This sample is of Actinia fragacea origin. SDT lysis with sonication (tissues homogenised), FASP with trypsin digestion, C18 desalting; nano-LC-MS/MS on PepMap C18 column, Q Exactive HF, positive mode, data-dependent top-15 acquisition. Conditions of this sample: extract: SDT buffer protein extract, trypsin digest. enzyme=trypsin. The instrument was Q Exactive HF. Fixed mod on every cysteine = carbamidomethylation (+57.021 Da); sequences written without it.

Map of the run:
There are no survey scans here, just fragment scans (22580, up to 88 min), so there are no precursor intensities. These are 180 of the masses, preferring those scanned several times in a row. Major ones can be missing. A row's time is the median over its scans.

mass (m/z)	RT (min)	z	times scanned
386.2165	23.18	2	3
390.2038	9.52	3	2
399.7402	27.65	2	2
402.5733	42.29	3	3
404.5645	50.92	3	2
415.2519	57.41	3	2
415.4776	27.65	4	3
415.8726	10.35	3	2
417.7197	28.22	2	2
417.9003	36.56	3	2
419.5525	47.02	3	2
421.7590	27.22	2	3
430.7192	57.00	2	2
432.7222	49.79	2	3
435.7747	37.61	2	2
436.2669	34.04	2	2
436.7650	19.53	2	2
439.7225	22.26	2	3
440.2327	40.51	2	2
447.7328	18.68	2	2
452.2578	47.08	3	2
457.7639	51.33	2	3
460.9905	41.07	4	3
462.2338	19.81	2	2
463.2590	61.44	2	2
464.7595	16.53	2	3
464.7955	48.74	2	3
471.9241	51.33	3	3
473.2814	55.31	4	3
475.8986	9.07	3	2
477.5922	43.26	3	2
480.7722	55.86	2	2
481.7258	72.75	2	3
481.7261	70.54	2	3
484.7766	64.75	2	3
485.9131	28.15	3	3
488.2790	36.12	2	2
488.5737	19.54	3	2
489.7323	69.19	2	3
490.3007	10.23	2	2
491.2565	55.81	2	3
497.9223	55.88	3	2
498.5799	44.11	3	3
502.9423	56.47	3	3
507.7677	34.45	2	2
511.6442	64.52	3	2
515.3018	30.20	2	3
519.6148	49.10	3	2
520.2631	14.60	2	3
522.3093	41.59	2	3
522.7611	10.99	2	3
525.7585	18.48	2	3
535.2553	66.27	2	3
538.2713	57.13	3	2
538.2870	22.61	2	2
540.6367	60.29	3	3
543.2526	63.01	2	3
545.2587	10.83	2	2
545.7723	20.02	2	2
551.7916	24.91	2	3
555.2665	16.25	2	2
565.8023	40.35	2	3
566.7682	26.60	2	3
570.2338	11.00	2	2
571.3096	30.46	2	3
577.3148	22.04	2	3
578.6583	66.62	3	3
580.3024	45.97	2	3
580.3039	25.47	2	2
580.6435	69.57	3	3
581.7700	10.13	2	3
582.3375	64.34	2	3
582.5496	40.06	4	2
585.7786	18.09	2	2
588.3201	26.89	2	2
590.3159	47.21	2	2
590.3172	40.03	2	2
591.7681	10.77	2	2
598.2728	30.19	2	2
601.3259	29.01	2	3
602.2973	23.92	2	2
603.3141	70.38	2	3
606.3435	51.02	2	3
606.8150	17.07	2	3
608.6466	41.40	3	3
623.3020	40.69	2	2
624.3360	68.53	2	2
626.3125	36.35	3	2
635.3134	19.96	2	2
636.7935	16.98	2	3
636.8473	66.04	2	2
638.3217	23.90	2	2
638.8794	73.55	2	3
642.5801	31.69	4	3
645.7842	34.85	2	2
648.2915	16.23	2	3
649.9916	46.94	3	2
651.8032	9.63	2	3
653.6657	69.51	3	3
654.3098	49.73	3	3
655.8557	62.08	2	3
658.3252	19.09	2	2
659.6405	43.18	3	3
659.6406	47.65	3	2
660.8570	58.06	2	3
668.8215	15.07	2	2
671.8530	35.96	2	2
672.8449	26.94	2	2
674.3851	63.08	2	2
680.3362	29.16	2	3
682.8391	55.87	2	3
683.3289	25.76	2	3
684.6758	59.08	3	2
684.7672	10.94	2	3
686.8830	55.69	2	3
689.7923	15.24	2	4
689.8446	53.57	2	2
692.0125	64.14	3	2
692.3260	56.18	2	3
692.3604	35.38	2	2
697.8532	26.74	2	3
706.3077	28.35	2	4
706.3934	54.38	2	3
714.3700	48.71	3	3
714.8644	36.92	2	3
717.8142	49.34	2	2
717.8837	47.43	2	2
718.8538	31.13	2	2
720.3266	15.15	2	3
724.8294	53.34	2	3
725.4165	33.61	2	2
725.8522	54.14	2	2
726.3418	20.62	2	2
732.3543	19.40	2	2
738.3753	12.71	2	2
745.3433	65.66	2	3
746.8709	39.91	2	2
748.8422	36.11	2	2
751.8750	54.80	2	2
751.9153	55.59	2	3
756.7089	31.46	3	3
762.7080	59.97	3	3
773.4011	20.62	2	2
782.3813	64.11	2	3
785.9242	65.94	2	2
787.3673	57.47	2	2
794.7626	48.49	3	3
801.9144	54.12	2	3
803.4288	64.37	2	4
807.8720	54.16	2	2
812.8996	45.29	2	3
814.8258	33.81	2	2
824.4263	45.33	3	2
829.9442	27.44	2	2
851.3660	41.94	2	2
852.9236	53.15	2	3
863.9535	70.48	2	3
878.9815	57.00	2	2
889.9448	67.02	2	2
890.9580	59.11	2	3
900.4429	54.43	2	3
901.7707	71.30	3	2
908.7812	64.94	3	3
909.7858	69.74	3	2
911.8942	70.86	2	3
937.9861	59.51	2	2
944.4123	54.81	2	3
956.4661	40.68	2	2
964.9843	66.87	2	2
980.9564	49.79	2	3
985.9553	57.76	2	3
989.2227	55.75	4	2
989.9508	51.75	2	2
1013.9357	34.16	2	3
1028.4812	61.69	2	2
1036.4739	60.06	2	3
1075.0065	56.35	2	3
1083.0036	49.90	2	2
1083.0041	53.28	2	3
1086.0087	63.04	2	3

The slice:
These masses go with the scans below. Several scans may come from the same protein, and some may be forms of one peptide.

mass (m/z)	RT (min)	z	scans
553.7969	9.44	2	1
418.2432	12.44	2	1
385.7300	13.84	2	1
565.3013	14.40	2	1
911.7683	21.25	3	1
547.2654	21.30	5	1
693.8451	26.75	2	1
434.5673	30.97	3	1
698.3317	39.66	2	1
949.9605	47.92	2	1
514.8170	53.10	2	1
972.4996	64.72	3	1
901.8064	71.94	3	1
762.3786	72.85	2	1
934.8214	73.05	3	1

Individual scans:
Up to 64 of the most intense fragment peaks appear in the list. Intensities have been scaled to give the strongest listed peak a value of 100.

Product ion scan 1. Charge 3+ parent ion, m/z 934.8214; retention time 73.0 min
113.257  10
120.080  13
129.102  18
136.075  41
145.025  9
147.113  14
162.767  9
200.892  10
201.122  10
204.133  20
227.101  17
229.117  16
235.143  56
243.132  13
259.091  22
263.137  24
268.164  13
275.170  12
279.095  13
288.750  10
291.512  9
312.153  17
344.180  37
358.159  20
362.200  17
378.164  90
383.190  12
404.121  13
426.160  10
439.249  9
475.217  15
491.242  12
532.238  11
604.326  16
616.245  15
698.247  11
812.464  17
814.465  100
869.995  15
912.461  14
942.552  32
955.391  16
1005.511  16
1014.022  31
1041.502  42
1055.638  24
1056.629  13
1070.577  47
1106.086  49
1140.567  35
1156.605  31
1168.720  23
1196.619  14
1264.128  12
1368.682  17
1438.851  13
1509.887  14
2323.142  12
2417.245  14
Assignment: VYDLTALCENNAGNVLLKPIIESAGK [fairly confident, 90%]
Annotation:
* 129.102 = y1-H2O
* 136.075 = imm. Y
* 147.113 = y1
* 201.122 = int. DL-CO
* 204.133 = y2
* 229.117 = int. DL
* 235.143 = a2
* 243.132 = int. IE
* 263.137 = b2
* 275.170 = y3
* 279.095 = int. YD
* 362.200 = y4
* 378.164 = b3
* 404.121 = int. CEN
* 491.242 = b4
* 604.326 = y6
* 812.464 = y16++
* 814.465 = y8
* 942.552 = y9
* 1005.511 = y19-NH3++
* 1014.022 = y19++
* 1055.638 = y10
* 1070.577 = y20++
* 1106.086 = y21++
* 1156.605 = b21++
* 1168.720 = y11
* 1438.851 = y14
* 1509.887 = y15

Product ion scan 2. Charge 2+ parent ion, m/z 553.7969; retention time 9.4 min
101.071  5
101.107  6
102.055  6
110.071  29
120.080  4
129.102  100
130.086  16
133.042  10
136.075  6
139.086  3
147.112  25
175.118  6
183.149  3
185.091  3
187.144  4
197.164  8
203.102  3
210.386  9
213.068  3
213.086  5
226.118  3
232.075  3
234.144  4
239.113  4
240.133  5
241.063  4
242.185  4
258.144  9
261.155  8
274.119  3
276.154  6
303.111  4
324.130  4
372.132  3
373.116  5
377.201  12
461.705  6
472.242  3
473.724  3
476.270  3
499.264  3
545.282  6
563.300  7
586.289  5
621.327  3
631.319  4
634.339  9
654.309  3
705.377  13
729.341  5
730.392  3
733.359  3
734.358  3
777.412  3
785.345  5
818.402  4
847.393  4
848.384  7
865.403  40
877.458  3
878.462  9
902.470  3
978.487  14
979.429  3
Assignment: KICAASVTEK [confident, 99%]
Annotation:
* 101.107 = a1
* 102.055 = imm. E
* 129.102 = y1-H2O
* 130.086 = y1-NH3
* 133.042 = imm. C(cam)
* 147.112 = y1
* 242.185 = b2
* 258.144 = y2-H2O
* 276.154 = y2
* 303.111 = int. CAA
* 377.201 = y3
* 476.270 = y4
* 545.282 = prec-NH3++
* 563.300 = y5
* 631.319 = b6
* 634.339 = y6
* 705.377 = y7
* 730.392 = b7
* 847.393 = y8-H2O
* 848.384 = y8-NH3
* 865.403 = y8
* 978.487 = y9

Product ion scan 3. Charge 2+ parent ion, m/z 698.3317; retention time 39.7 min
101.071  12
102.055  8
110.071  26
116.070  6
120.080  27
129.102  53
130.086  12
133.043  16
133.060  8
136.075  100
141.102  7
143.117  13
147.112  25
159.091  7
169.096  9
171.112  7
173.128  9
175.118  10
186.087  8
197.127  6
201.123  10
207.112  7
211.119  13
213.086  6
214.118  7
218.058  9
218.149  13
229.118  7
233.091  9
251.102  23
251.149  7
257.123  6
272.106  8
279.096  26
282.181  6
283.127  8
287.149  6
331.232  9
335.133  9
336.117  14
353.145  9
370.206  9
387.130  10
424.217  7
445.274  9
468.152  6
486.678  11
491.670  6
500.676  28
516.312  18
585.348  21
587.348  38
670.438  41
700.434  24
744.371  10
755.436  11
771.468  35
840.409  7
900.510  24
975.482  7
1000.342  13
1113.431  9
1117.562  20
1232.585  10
Assignment: YDGCEAIAANLAK [confident, 99%]
Annotation:
* 102.055 = imm. E
* 129.102 = y1-H2O
* 130.086 = y1-NH3
* 133.043 = imm. C(cam)
* 136.075 = imm. Y
* 147.112 = y1
* 186.087 = int. AN
* 201.123 = y2-NH3
* 218.058 = int. GC
* 218.149 = y2
* 251.102 = a2
* 257.123 = int. AAN
* 279.096 = b2
* 331.232 = y3
* 336.117 = b3
* 370.206 = int. IAAN
* 445.274 = y4
* 516.312 = y5
* 587.348 = y6
* 700.434 = y7
* 771.468 = y8
* 900.510 = y9
* 1117.562 = y11
* 1232.585 = y12

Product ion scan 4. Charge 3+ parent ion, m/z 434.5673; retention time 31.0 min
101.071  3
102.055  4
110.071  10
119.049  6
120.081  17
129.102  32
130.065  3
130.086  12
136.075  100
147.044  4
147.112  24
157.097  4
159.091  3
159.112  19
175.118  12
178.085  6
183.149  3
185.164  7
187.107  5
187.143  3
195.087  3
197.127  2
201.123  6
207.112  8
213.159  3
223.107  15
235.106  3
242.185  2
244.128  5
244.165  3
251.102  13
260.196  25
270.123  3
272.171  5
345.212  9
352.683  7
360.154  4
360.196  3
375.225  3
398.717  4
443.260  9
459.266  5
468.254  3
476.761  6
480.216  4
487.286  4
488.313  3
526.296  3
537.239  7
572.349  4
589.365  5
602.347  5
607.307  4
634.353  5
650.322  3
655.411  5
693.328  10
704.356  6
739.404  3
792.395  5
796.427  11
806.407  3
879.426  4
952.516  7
Assignment: YSVGVGHNIDLK [confident, 99%]
Annotation:
* 110.071 = imm. H
* 129.102 = y1-H2O
* 130.086 = y1-NH3
* 136.075 = imm. Y
* 147.112 = y1
* 157.097 = int. VG
* 159.112 = int. SV-CO
* 187.107 = int. SV
* 195.087 = int. GH
* 223.107 = a2
* 242.185 = y2-H2O
* 244.128 = int. SVG
* 251.102 = b2
* 260.196 = y2
* 375.225 = y3
* 398.717 = y7++
* 468.254 = y9-NH3++
* 476.761 = y9++
* 480.216 = int. HNID
* 526.296 = y10++
* 602.347 = y5
* 739.404 = y6
* 796.427 = y7
* 952.516 = y9

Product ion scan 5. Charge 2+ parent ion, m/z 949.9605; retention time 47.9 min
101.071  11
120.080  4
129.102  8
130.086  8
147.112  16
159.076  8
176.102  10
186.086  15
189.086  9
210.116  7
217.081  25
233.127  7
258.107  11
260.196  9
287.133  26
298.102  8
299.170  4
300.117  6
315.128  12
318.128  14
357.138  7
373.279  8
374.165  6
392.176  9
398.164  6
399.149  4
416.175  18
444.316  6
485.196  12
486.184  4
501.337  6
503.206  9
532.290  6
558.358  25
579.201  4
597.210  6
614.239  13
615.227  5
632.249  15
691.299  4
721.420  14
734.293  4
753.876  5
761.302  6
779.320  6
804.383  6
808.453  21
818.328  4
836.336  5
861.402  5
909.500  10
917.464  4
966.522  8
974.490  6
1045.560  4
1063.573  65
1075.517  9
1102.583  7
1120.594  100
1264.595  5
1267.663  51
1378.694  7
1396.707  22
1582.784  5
Assignment: SETGQEFGPGTSYGGALIK [confident, 99%]
Annotation:
* 101.071 = imm. Q
* 120.080 = imm. F
* 129.102 = y1-H2O
* 130.086 = y1-NH3
* 147.112 = y1
* 159.076 = int. TG
* 186.086 = int. GQ
* 189.086 = a2
* 217.081 = b2
* 258.107 = int. QE
* 260.196 = y2
* 287.133 = int. TGQ
* 299.170 = int. GGAL
* 300.117 = b3-H2O
* 315.128 = int. GQE
* 318.128 = b3
* 357.138 = b4-H2O
* 373.279 = y3
* 416.175 = int. ETGQ
* 444.316 = y4
* 485.196 = b5-H2O
* 486.184 = b5-NH3
* 501.337 = y5
* 503.206 = b5
* 532.290 = y11++
* 558.358 = y6
* 614.239 = b6-H2O
* 615.227 = b6-NH3
* 632.249 = b6
* 721.420 = y7
* 753.876 = y15-H2O++
* 761.302 = b7-H2O
* 779.320 = b7
* 808.453 = y8
* 818.328 = b8-H2O
* 836.336 = b8
* 909.500 = y9
* 966.522 = y10
* 1045.560 = y11-H2O
* 1063.573 = y11
* 1102.583 = y12-H2O
* 1120.594 = y12
* 1267.663 = y13
* 1378.694 = y14-H2O
* 1396.707 = y14

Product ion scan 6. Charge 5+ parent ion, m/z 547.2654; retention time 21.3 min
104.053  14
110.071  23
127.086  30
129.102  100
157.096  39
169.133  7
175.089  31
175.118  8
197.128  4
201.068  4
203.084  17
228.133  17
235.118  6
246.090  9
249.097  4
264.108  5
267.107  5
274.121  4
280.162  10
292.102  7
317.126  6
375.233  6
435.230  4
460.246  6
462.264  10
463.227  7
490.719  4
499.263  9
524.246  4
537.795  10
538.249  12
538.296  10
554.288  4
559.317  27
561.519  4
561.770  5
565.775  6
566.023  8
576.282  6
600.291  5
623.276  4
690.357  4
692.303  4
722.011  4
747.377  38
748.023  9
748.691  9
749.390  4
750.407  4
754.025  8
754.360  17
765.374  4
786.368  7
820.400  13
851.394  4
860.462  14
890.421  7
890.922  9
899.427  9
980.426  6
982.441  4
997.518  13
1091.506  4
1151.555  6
Assignment: GVAM(ox)NPVEHPHGGGNHQHIGMPSTVR [leaning, 80%]; else none of these [doubtful, 20%]
Annotation:
* 104.053 = imm. M
* 110.071 = imm. H
* 129.102 = a2
* 157.096 = b2
* 169.133 = int. PV-CO
* 175.118 = y1
* 197.128 = int. PV
* 228.133 = b3
* 235.118 = int. HP
* 249.097 = int. EH-H2O
* 267.107 = int. EH
* 280.162 = y5++
* 375.233 = y3
* 462.264 = y4
* 463.227 = int. PVEH
* 499.263 = y9++
* 554.288 = y10-H2O++
* 559.317 = y5
* 690.357 = y6
* 747.377 = y7
* 748.691 = y21+++
* 765.374 = y15-H2O++
* 860.462 = y8
* 997.518 = y9

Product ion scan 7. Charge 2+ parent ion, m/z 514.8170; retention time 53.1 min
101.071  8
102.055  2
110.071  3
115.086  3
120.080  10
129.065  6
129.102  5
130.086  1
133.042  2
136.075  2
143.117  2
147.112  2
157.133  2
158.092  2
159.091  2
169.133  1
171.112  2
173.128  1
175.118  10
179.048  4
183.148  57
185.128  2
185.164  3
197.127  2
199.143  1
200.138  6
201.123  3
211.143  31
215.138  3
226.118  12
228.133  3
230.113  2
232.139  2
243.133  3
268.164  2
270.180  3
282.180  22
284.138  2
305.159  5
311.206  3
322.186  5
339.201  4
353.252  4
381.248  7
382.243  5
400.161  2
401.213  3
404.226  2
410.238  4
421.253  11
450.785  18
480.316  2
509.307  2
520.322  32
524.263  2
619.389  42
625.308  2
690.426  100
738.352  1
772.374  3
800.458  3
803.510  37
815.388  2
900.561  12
Assignment: GAPLAVVVFR [confident, 99%]
Annotation:
* 101.071 = a2
* 120.080 = imm. F
* 129.065 = b2
* 143.117 = int. AV-CO
* 157.133 = int. LA-CO
* 158.092 = y1-NH3
* 171.112 = int. AV
* 175.118 = y1
* 183.148 = int. PL-CO
* 185.128 = int. LA
* 199.143 = int. VV
* 211.143 = int. PL
* 226.118 = b3
* 270.180 = int. AVV
* 282.180 = int. APL
* 305.159 = y2-NH3
* 311.206 = a4
* 322.186 = y2
* 339.201 = b4
* 381.248 = int. PLAV
* 382.243 = a5
* 404.226 = y3-NH3
* 410.238 = b5
* 421.253 = y3
* 450.785 = y8++
* 480.316 = int. PLAVV
* 509.307 = b6
* 520.322 = y4
* 619.389 = y5
* 690.426 = y6
* 803.510 = y7
* 900.561 = y8

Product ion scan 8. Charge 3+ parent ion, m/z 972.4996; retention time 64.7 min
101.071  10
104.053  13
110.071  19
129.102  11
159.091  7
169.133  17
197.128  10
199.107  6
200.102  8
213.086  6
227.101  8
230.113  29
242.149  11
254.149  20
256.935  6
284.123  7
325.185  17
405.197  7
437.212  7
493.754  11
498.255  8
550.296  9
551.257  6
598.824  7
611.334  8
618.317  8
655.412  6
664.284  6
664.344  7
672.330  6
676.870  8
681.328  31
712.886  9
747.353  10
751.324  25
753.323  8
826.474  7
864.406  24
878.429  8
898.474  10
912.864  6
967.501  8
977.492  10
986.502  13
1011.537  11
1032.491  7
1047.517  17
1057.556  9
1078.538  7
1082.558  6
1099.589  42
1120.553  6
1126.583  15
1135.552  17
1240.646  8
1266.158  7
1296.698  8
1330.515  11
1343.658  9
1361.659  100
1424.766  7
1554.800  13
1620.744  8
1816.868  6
Assignment: KATLQIGNCLPVGAMPEGTIISCVEEK [confident, 99%]
Annotation:
* 101.071 = imm. Q
* 104.053 = imm. M
* 129.102 = y1-H2O
* 169.133 = int. PV-CO
* 197.128 = int. PV
* 199.107 = int. PE-CO
* 227.101 = int. PE
* 242.149 = int. LQ
* 254.149 = int. PVG
* 284.123 = int. PEG
* 325.185 = int. PVGA
* 405.197 = y3
* 493.754 = b9++
* 498.255 = int. PEGTI
* 550.296 = b10++
* 598.824 = b11++
* 611.334 = int. PEGTII
* 655.412 = b6
* 664.284 = y5
* 672.330 = y12-H2O++
* 676.870 = b13++
* 681.328 = y12++
* 751.324 = y6
* 826.474 = b8
* 864.406 = y7
* 977.492 = y8
* 986.502 = b9
* 1078.538 = y9
* 1082.558 = b10-NH3
* 1099.589 = b10
* 1126.583 = b22++
* 1135.552 = y10
* 1343.658 = y12-H2O
* 1361.659 = y12
* 1554.800 = b15
* 1620.744 = y15
* 1816.868 = y17

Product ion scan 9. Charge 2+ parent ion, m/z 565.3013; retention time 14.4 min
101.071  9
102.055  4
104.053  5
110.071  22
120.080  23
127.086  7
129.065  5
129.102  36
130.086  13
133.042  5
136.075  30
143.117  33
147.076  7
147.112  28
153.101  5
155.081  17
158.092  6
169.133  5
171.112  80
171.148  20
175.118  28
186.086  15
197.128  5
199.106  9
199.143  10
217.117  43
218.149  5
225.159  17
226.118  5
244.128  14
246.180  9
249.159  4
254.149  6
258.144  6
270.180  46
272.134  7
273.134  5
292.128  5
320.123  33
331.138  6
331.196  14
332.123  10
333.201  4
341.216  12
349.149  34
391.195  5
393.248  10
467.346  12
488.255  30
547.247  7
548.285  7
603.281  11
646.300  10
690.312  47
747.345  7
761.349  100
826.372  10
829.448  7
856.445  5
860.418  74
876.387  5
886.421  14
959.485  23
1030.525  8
Assignment: VAVVASDQNAR [confident, 99%]
Annotation:
* 101.071 = imm. Q
* 143.117 = a2
* 153.101 = b2-H2O
* 158.092 = y1-NH3
* 171.112 = b2
* 171.148 = int. VV-CO
* 175.118 = y1
* 186.086 = int. NA
* 199.143 = int. VV
* 258.144 = int. VAS
* 270.180 = b3
* 341.216 = int. AVVA
* 488.255 = y4
* 603.281 = y5
* 690.312 = y6
* 761.349 = y7
* 860.418 = y8
* 959.485 = y9
* 1030.525 = y10

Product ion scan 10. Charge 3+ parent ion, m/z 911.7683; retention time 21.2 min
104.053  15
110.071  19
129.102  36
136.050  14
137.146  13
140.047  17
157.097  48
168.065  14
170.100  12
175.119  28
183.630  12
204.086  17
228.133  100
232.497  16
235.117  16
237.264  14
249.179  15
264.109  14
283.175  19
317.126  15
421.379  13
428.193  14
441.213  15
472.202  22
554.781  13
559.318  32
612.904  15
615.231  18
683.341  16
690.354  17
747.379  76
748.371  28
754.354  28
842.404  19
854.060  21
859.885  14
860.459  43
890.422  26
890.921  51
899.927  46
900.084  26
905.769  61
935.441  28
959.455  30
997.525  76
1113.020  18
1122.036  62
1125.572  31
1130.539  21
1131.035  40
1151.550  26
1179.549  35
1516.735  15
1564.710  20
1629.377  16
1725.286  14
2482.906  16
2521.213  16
Assignment: GVAMNPVEHP(ox)HGGGNHQHIGMPSTVR via the M+1 peak [leaning, 65%]; else GVAMNP(ox)VEHPHGGGNHQHIGMPSTVR via the M+1 peak [doubtful, 10%]; else GVAM(ox)NPVEHPHGGGNHQHIGMPSTVR via the M+1 peak [doubtful, 5%]; else none of these [doubtful, 20%]
The peaks do not settle the modification site.
Annotation, taking the likeliest candidate:
* 104.053 = imm. M
* 110.071 = imm. H
* 129.102 = a2
* 157.097 = b2
* 175.119 = y1
* 228.133 = b3
* 317.126 = int. AMN
* 554.781 = y10-NH3++
* 559.318 = y5
* 690.354 = y6
* 747.379 = y7
* 859.885 = b17-NH3++
* 860.459 = y8
* 890.422 = y17-H2O++
* 890.921 = y17-NH3++
* 905.769 = prec-NH3+++
* 935.441 = b9
* 959.455 = y18-NH3++
* 997.525 = y9
* 1122.036 = y21-NH3++
* 1125.572 = y10
* 1130.539 = y21++
* 1131.035 = y21++ isotope
* 1179.549 = b23++

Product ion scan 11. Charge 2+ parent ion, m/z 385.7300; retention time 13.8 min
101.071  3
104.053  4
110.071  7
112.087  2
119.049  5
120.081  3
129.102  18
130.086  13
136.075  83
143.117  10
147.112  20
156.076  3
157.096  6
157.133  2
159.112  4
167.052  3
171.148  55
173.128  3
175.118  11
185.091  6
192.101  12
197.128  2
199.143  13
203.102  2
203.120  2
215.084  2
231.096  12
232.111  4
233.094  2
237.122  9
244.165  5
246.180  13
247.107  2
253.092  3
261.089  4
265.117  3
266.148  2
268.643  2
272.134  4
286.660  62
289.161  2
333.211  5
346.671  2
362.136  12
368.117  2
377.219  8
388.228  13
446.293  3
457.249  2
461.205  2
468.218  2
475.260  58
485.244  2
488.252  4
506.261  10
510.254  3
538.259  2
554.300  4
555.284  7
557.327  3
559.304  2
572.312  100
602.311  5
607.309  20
Assignment: VVPSVNR [confident, 98%]
Annotation:
* 112.087 = imm. R-NH3
* 157.096 = int. PS-CO
* 171.148 = a2
* 175.118 = y1
* 185.091 = int. PS
* 197.128 = int. VP
* 199.143 = b2
* 272.134 = y2-NH3
* 286.660 = y5++
* 289.161 = y2
* 388.228 = y3
* 457.249 = y4-H2O
* 475.260 = y4
* 554.300 = y5-H2O
* 555.284 = y5-NH3
* 572.312 = y5

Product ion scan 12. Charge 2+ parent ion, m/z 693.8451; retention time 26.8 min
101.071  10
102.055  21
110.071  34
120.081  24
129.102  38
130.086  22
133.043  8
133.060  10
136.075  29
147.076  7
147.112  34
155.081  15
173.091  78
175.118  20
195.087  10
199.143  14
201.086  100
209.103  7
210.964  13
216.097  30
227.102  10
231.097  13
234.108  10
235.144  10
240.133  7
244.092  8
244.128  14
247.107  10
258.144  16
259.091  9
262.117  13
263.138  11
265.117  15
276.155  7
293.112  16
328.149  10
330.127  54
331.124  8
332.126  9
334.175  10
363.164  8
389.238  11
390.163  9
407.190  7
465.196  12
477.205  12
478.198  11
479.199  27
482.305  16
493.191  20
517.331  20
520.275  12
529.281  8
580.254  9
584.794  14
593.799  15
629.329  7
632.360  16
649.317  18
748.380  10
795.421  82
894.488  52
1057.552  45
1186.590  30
Assignment: AEEYVYDKLEK [confident, 99%]
Annotation:
* 102.055 = imm. E
* 129.102 = y1-H2O
* 130.086 = y1-NH3
* 136.075 = imm. Y
* 147.112 = y1
* 173.091 = a2
* 201.086 = b2
* 231.097 = int. EE-CO
* 235.144 = int. YV-CO
* 244.128 = int. DK
* 258.144 = y2-H2O
* 259.091 = int. EE
* 263.138 = int. YV
* 265.117 = int. EY-CO
* 276.155 = y2
* 293.112 = int. EY
* 330.127 = b3
* 389.238 = y3
* 407.190 = int. YDK
* 465.196 = a4
* 493.191 = b4
* 517.331 = y4
* 520.275 = y8-H2O++
* 529.281 = y8++
* 584.794 = y9-H2O++
* 593.799 = y9++
* 632.360 = y5
* 649.317 = y10-H2O++
* 795.421 = y6
* 894.488 = y7
* 1057.552 = y8
* 1186.590 = y9

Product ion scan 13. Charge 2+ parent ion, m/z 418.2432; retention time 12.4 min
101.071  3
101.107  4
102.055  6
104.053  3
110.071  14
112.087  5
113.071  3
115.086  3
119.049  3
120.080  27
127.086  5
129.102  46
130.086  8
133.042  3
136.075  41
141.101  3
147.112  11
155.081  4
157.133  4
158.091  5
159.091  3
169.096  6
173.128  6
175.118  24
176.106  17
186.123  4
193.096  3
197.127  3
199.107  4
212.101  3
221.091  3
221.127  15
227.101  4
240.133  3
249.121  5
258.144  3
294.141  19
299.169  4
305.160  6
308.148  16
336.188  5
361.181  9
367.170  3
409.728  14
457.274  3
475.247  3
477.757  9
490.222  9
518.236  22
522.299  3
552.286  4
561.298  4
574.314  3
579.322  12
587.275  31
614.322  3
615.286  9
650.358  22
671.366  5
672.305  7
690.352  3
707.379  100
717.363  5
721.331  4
Assignment: KGAGSIFR [confident, 99%]
Annotation:
* 101.107 = a1
* 112.087 = imm. R-NH3
* 120.080 = imm. F
* 158.091 = y1-NH3
* 169.096 = b2-NH3
* 175.118 = y1
* 186.123 = b2
* 240.133 = b3-NH3
* 258.144 = int. GSI
* 305.160 = y2-NH3
* 409.728 = prec-NH3++
* 522.299 = y4
* 579.322 = y5
* 650.358 = y6
* 690.352 = y7-NH3
* 707.379 = y7

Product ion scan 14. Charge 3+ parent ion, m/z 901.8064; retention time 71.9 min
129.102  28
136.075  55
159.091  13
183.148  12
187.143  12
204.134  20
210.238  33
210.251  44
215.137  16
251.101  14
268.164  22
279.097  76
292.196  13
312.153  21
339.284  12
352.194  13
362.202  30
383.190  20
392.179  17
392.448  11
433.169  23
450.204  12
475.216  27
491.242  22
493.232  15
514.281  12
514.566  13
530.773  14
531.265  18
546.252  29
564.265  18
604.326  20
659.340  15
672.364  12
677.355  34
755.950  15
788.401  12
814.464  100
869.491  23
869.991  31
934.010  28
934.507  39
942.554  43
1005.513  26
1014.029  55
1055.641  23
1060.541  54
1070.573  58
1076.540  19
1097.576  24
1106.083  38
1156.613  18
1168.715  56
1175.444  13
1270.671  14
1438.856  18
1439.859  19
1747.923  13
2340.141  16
Relative to scan 1, the neutral mass is about 99.05 Da lighter. Shared peaks include scan 1's y8, y9, y10, y11, y14, y19++, y20++ and y21++.
Assignment: YDLTALCENNAGNVLLKPIIESAGK [confident, 99%]
Annotation:
* 129.102 = y1-H2O
* 136.075 = imm. Y
* 187.143 = int. LT-CO
* 204.134 = y2
* 215.137 = int. LT
* 251.101 = a2
* 279.097 = b2
* 362.202 = y4
* 392.179 = b3
* 475.216 = b4-H2O
* 491.242 = y5
* 493.232 = b4
* 546.252 = b5-H2O
* 564.265 = b5
* 604.326 = y6
* 659.340 = b6-H2O
* 677.355 = b6
* 814.464 = y8
* 869.491 = y17++
* 869.991 = y17++ isotope
* 934.010 = y18++
* 934.507 = y18++ isotope
* 942.554 = y9
* 1005.513 = y19-NH3++
* 1014.029 = y19++
* 1055.641 = y10
* 1070.573 = y20++
* 1097.576 = y21-NH3++
* 1106.083 = y21++
* 1156.613 = y22++
* 1168.715 = y11
* 1270.671 = y24++
* 1438.856 = y14
* 1439.859 = y14 isotope

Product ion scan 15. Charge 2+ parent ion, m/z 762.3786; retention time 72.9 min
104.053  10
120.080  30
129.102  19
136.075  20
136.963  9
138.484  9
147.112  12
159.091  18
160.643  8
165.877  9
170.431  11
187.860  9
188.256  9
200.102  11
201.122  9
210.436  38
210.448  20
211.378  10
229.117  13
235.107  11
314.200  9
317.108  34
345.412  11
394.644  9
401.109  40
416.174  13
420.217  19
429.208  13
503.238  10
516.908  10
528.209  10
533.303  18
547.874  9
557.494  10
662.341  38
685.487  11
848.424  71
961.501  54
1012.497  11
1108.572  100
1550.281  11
Assignment: DSNVFLWELSTGR [confident, 99%]
Annotation:
* 120.080 = imm. F
* 159.091 = imm. W
* 201.122 = int. LS
* 317.108 = b3
* 416.174 = b4
* 420.217 = y4
* 429.208 = int. LWE
* 533.303 = y5
* 662.341 = y6
* 848.424 = y7
* 961.501 = y8
* 1108.572 = y9

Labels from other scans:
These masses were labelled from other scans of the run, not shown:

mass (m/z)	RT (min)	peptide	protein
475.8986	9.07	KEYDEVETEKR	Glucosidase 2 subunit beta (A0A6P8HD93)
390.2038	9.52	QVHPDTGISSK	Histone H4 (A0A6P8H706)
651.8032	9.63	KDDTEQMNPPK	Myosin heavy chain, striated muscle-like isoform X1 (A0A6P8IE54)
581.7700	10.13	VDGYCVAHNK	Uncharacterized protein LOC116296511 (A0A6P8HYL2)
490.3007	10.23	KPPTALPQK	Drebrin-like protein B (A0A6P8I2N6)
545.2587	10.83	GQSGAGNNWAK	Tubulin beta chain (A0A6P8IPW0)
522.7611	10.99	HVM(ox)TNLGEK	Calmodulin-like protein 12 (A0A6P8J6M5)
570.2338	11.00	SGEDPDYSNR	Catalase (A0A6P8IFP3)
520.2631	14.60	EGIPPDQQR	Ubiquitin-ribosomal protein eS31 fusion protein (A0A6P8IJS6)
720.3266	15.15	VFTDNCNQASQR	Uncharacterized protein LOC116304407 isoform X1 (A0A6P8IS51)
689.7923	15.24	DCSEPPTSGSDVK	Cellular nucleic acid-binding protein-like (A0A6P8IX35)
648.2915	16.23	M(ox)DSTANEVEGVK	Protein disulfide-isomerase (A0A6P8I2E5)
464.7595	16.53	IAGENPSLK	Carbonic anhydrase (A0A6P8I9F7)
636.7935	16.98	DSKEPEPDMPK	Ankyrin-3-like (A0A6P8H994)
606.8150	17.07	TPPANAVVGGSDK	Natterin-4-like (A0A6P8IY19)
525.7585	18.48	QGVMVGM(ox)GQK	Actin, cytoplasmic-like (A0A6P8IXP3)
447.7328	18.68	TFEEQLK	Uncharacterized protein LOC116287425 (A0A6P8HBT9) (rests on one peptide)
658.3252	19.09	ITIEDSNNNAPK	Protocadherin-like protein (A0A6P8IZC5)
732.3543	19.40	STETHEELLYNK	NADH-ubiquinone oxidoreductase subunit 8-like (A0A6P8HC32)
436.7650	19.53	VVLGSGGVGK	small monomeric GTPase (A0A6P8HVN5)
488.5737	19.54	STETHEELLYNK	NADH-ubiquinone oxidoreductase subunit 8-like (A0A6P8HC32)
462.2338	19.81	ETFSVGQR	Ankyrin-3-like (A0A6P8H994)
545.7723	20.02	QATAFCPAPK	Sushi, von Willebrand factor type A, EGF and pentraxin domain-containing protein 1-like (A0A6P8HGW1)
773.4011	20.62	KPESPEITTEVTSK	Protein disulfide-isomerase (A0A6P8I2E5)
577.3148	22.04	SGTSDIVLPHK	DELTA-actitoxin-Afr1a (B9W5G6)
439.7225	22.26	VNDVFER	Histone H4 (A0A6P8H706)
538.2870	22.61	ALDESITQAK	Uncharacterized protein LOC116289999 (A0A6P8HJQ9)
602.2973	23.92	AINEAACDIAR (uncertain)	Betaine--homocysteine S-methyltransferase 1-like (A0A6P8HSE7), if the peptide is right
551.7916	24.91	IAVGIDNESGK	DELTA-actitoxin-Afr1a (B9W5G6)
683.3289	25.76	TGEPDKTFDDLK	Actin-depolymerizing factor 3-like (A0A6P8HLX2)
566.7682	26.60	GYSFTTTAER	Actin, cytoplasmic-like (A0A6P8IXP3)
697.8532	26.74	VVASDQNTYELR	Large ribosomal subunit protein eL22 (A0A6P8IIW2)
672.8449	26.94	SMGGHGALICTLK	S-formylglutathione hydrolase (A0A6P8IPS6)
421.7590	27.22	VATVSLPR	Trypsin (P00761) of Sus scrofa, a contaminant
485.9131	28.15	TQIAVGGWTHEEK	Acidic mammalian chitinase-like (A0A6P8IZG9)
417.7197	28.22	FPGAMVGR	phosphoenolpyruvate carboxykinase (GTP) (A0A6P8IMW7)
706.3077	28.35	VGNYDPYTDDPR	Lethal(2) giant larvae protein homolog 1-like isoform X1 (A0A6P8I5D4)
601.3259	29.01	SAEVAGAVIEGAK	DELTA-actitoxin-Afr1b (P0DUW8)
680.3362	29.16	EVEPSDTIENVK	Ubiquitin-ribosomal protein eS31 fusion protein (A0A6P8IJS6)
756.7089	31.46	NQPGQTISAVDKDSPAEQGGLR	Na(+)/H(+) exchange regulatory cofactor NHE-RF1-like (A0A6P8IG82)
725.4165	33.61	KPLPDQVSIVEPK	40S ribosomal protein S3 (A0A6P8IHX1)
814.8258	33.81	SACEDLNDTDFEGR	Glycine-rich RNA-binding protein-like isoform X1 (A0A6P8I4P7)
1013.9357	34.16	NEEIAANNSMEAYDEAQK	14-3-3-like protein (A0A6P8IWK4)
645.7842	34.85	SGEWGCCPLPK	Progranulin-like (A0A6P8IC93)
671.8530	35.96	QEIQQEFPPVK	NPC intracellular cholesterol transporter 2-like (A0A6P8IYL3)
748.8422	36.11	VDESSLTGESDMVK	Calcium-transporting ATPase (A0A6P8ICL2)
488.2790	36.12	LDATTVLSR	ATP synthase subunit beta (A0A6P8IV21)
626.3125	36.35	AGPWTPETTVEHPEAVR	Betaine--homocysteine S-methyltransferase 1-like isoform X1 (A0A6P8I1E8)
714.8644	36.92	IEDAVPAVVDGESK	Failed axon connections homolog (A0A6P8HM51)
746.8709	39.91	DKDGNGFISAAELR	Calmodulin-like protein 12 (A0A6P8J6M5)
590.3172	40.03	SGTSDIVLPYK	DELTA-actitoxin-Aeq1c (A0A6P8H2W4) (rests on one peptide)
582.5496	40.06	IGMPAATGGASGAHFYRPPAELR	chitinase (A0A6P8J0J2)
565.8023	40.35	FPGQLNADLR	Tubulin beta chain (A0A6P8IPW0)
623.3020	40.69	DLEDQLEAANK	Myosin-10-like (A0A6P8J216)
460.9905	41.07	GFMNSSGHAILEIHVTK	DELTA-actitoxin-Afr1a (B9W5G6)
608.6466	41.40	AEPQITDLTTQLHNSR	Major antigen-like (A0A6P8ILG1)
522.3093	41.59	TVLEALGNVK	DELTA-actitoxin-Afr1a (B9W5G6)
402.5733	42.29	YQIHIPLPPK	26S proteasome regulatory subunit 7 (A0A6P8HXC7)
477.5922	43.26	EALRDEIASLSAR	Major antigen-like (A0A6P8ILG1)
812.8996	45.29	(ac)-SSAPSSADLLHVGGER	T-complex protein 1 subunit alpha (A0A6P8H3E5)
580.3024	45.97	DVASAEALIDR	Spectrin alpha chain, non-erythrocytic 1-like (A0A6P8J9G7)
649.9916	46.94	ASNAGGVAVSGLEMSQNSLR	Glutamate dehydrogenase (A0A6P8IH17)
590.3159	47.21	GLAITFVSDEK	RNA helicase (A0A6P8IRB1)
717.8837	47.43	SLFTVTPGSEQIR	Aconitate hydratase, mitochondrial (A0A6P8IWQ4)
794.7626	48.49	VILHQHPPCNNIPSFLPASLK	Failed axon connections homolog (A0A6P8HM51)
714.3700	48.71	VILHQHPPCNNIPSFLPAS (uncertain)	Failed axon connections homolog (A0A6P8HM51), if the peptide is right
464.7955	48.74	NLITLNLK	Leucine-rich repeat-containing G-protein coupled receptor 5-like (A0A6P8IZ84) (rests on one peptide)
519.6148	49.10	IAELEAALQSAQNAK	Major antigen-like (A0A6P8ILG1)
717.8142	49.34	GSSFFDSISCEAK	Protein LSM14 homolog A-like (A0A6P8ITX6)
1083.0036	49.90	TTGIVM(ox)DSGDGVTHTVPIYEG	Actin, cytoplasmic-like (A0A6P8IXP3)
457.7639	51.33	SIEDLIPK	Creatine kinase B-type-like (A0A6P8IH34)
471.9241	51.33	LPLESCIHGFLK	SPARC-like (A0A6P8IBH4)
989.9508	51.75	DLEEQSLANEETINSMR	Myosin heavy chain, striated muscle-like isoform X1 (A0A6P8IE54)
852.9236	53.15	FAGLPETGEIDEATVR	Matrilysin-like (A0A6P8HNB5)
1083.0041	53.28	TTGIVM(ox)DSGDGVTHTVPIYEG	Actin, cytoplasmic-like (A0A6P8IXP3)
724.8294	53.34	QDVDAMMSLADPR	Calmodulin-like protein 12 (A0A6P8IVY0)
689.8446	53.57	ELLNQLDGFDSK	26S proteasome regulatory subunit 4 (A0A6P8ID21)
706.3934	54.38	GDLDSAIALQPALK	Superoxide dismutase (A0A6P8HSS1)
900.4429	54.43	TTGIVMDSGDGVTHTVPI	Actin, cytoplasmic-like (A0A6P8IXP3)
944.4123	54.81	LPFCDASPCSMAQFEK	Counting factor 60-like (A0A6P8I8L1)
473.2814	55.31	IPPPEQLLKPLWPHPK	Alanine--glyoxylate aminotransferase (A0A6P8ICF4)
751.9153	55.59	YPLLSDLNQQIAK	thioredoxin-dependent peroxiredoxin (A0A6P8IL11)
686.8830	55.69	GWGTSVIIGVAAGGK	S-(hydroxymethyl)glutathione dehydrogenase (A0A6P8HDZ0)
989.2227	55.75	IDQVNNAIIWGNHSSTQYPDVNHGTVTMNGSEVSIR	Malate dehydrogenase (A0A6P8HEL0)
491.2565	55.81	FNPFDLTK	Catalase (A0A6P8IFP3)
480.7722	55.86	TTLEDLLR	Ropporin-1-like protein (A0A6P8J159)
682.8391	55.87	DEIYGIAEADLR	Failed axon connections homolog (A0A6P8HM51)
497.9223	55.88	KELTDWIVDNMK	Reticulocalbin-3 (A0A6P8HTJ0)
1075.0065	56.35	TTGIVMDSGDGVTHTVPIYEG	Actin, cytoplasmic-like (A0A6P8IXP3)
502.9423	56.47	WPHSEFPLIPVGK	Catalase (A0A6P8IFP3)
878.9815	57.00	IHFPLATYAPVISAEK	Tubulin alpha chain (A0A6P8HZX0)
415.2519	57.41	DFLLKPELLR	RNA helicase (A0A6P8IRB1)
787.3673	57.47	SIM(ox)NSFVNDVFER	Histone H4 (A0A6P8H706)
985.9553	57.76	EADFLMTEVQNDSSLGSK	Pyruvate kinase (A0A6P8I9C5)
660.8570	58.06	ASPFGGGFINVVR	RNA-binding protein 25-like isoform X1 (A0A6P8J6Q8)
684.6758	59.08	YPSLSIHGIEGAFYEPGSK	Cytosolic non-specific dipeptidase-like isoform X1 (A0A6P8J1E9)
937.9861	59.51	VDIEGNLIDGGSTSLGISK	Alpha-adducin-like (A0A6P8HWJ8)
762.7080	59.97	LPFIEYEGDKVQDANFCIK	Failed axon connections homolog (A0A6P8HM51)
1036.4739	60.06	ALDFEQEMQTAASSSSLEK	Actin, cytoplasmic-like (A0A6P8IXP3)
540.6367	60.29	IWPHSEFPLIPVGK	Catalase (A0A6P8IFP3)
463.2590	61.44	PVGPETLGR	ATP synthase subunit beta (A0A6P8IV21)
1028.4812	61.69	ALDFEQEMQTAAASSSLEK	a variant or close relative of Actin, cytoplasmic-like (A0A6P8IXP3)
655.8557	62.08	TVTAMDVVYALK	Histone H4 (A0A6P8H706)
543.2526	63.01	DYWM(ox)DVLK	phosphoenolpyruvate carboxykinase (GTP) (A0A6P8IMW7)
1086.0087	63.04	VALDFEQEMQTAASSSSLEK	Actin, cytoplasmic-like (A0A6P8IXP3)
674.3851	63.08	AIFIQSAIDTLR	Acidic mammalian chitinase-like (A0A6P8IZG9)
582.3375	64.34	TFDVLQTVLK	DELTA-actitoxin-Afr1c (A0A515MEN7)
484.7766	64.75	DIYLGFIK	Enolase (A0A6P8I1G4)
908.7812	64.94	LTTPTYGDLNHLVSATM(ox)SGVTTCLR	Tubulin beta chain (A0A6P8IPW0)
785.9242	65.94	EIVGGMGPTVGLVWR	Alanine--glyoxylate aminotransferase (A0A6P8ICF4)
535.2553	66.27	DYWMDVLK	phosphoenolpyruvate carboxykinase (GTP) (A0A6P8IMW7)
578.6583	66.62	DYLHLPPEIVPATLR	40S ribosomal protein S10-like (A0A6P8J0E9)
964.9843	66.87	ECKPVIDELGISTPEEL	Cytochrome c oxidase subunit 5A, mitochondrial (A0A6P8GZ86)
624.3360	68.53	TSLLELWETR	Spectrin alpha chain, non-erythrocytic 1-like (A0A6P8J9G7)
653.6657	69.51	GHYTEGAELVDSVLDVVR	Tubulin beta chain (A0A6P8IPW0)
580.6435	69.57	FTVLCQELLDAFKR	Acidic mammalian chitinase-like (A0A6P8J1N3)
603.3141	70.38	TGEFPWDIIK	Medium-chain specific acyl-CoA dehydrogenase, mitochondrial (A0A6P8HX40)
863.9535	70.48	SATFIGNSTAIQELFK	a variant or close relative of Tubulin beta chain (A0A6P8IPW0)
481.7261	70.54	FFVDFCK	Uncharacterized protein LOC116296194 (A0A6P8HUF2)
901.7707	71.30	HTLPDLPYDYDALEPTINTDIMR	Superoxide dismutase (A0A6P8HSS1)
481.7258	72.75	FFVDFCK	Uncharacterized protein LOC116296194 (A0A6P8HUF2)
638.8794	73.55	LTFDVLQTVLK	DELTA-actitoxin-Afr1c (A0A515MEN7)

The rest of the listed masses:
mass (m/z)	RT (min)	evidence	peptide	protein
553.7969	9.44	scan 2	KICAASVTEK	Collagen alpha-4(VI) chain-like isoform X1 (A0A6P8I1Z3)
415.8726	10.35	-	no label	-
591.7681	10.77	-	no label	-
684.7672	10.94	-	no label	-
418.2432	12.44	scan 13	KGAGSIFR	Large ribosomal subunit protein uL2 (A0A6P8IFR2)
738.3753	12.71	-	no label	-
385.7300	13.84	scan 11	VVPSVNR	Large ribosomal subunit protein uL2 (A0A6P8IFR2)
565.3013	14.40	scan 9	VAVVASDQNAR	Collagen alpha-4(VI) chain-like isoform X1 (A0A6P8I1Z3)
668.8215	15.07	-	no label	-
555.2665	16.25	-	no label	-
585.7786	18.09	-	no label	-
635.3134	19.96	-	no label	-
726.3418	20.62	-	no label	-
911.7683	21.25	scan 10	GVAMNPVEHP(ox)HGGGNHQHIGMPSTVR via the M+1 peak (site uncertain)	Large ribosomal subunit protein uL2 (A0A6P8IFR2)
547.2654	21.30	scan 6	GVAM(ox)NPVEHPHGGGNHQHIGMPSTVR (uncertain)	Large ribosomal subunit protein uL2 (A0A6P8IFR2), if the peptide is right
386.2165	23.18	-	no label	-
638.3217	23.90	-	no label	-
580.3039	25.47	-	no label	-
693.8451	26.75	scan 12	AEEYVYDKLEK	Endophilin-B1-like isoform X2 (A0A6P8IXB0)
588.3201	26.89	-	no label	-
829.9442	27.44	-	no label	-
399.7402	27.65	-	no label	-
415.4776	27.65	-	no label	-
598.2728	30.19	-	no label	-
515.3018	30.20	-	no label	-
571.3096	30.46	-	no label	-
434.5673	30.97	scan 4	YSVGVGHNIDLK	Collagen alpha-4(VI) chain-like isoform X1 (A0A6P8I1Z3)
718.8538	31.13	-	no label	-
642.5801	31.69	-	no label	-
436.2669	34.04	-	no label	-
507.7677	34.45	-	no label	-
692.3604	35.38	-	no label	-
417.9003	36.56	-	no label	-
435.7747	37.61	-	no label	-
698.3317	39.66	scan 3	YDGCEAIAANLAK	Cleavage stimulation factor 50 kDa subunit (A0A6P8J4F6)
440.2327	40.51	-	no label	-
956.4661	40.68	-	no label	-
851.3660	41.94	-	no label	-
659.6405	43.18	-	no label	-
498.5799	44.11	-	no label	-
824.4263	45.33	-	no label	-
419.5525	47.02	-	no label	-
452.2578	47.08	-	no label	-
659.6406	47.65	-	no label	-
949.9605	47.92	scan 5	SETGQEFGPGTSYGGALIK	Endophilin-B1-like isoform X2 (A0A6P8IXB0)
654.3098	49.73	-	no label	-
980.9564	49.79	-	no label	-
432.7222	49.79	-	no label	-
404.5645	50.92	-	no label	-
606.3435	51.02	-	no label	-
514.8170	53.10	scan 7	GAPLAVVVFR	Large ribosomal subunit protein uL2 (A0A6P8IFR2)
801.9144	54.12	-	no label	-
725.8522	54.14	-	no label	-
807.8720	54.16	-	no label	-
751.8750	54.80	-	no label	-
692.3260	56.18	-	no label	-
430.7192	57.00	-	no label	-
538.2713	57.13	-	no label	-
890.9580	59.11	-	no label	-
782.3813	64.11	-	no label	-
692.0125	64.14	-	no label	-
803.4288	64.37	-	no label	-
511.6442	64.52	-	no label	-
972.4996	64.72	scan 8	KATLQIGNCLPVGAMPEGTIISCVEEK	Large ribosomal subunit protein uL2 (A0A6P8IFR2)
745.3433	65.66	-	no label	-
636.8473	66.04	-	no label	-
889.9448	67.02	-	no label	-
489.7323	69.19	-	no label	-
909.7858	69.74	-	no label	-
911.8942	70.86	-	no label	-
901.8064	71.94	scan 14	YDLTALCENNAGNVLLKPIIESAGK	Cytochrome b5 domain-containing protein 1 (A0A6P8HBT7)
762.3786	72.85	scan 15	DSNVFLWELSTGR	Cleavage stimulation factor 50 kDa subunit (A0A6P8J4F6)
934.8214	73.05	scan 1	VYDLTALCENNAGNVLLKPIIESAGK	Cytochrome b5 domain-containing protein 1 (A0A6P8HBT7)

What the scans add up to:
- Scans 1 and 14: 2 peptides of Cytochrome b5 domain-containing protein 1 (LOC116290903, A0A6P8HBT7, Actinia tenebrosa). These scans cover residues 34-59 of its 220 residues.
- Scans 2, 4 and 9: 3 peptides of Collagen alpha-4(VI) chain-like isoform X1 (LOC116298306, A0A6P8I1Z3, Actinia tenebrosa). These scans cover residues 71-80, 432-442 and 1233-1244 of its 1912 residues.
- Scans 3 and 15: 2 peptides of Cleavage stimulation factor 50 kDa subunit (LOC116308270, A0A6P8J4F6, Actinia tenebrosa). These scans cover residues 37-49 and 345-357 of its 444 residues.
- Scans 5 and 12: 2 peptides of Endophilin-B1-like isoform X2 (LOC116304926, A0A6P8IXB0, Actinia tenebrosa). These scans cover residues 87-97 and 114-132 of its 359 residues.
- Scans 7, 8, 10, 11 and 13: 5 peptides of Large ribosomal subunit protein uL2 (LOC116300781, A0A6P8IFR2, Actinia tenebrosa). These scans cover residues 10-17, 55-64, 93-119, 157-163 and 201-226 of its 258 residues. Scan 6 may belong here too.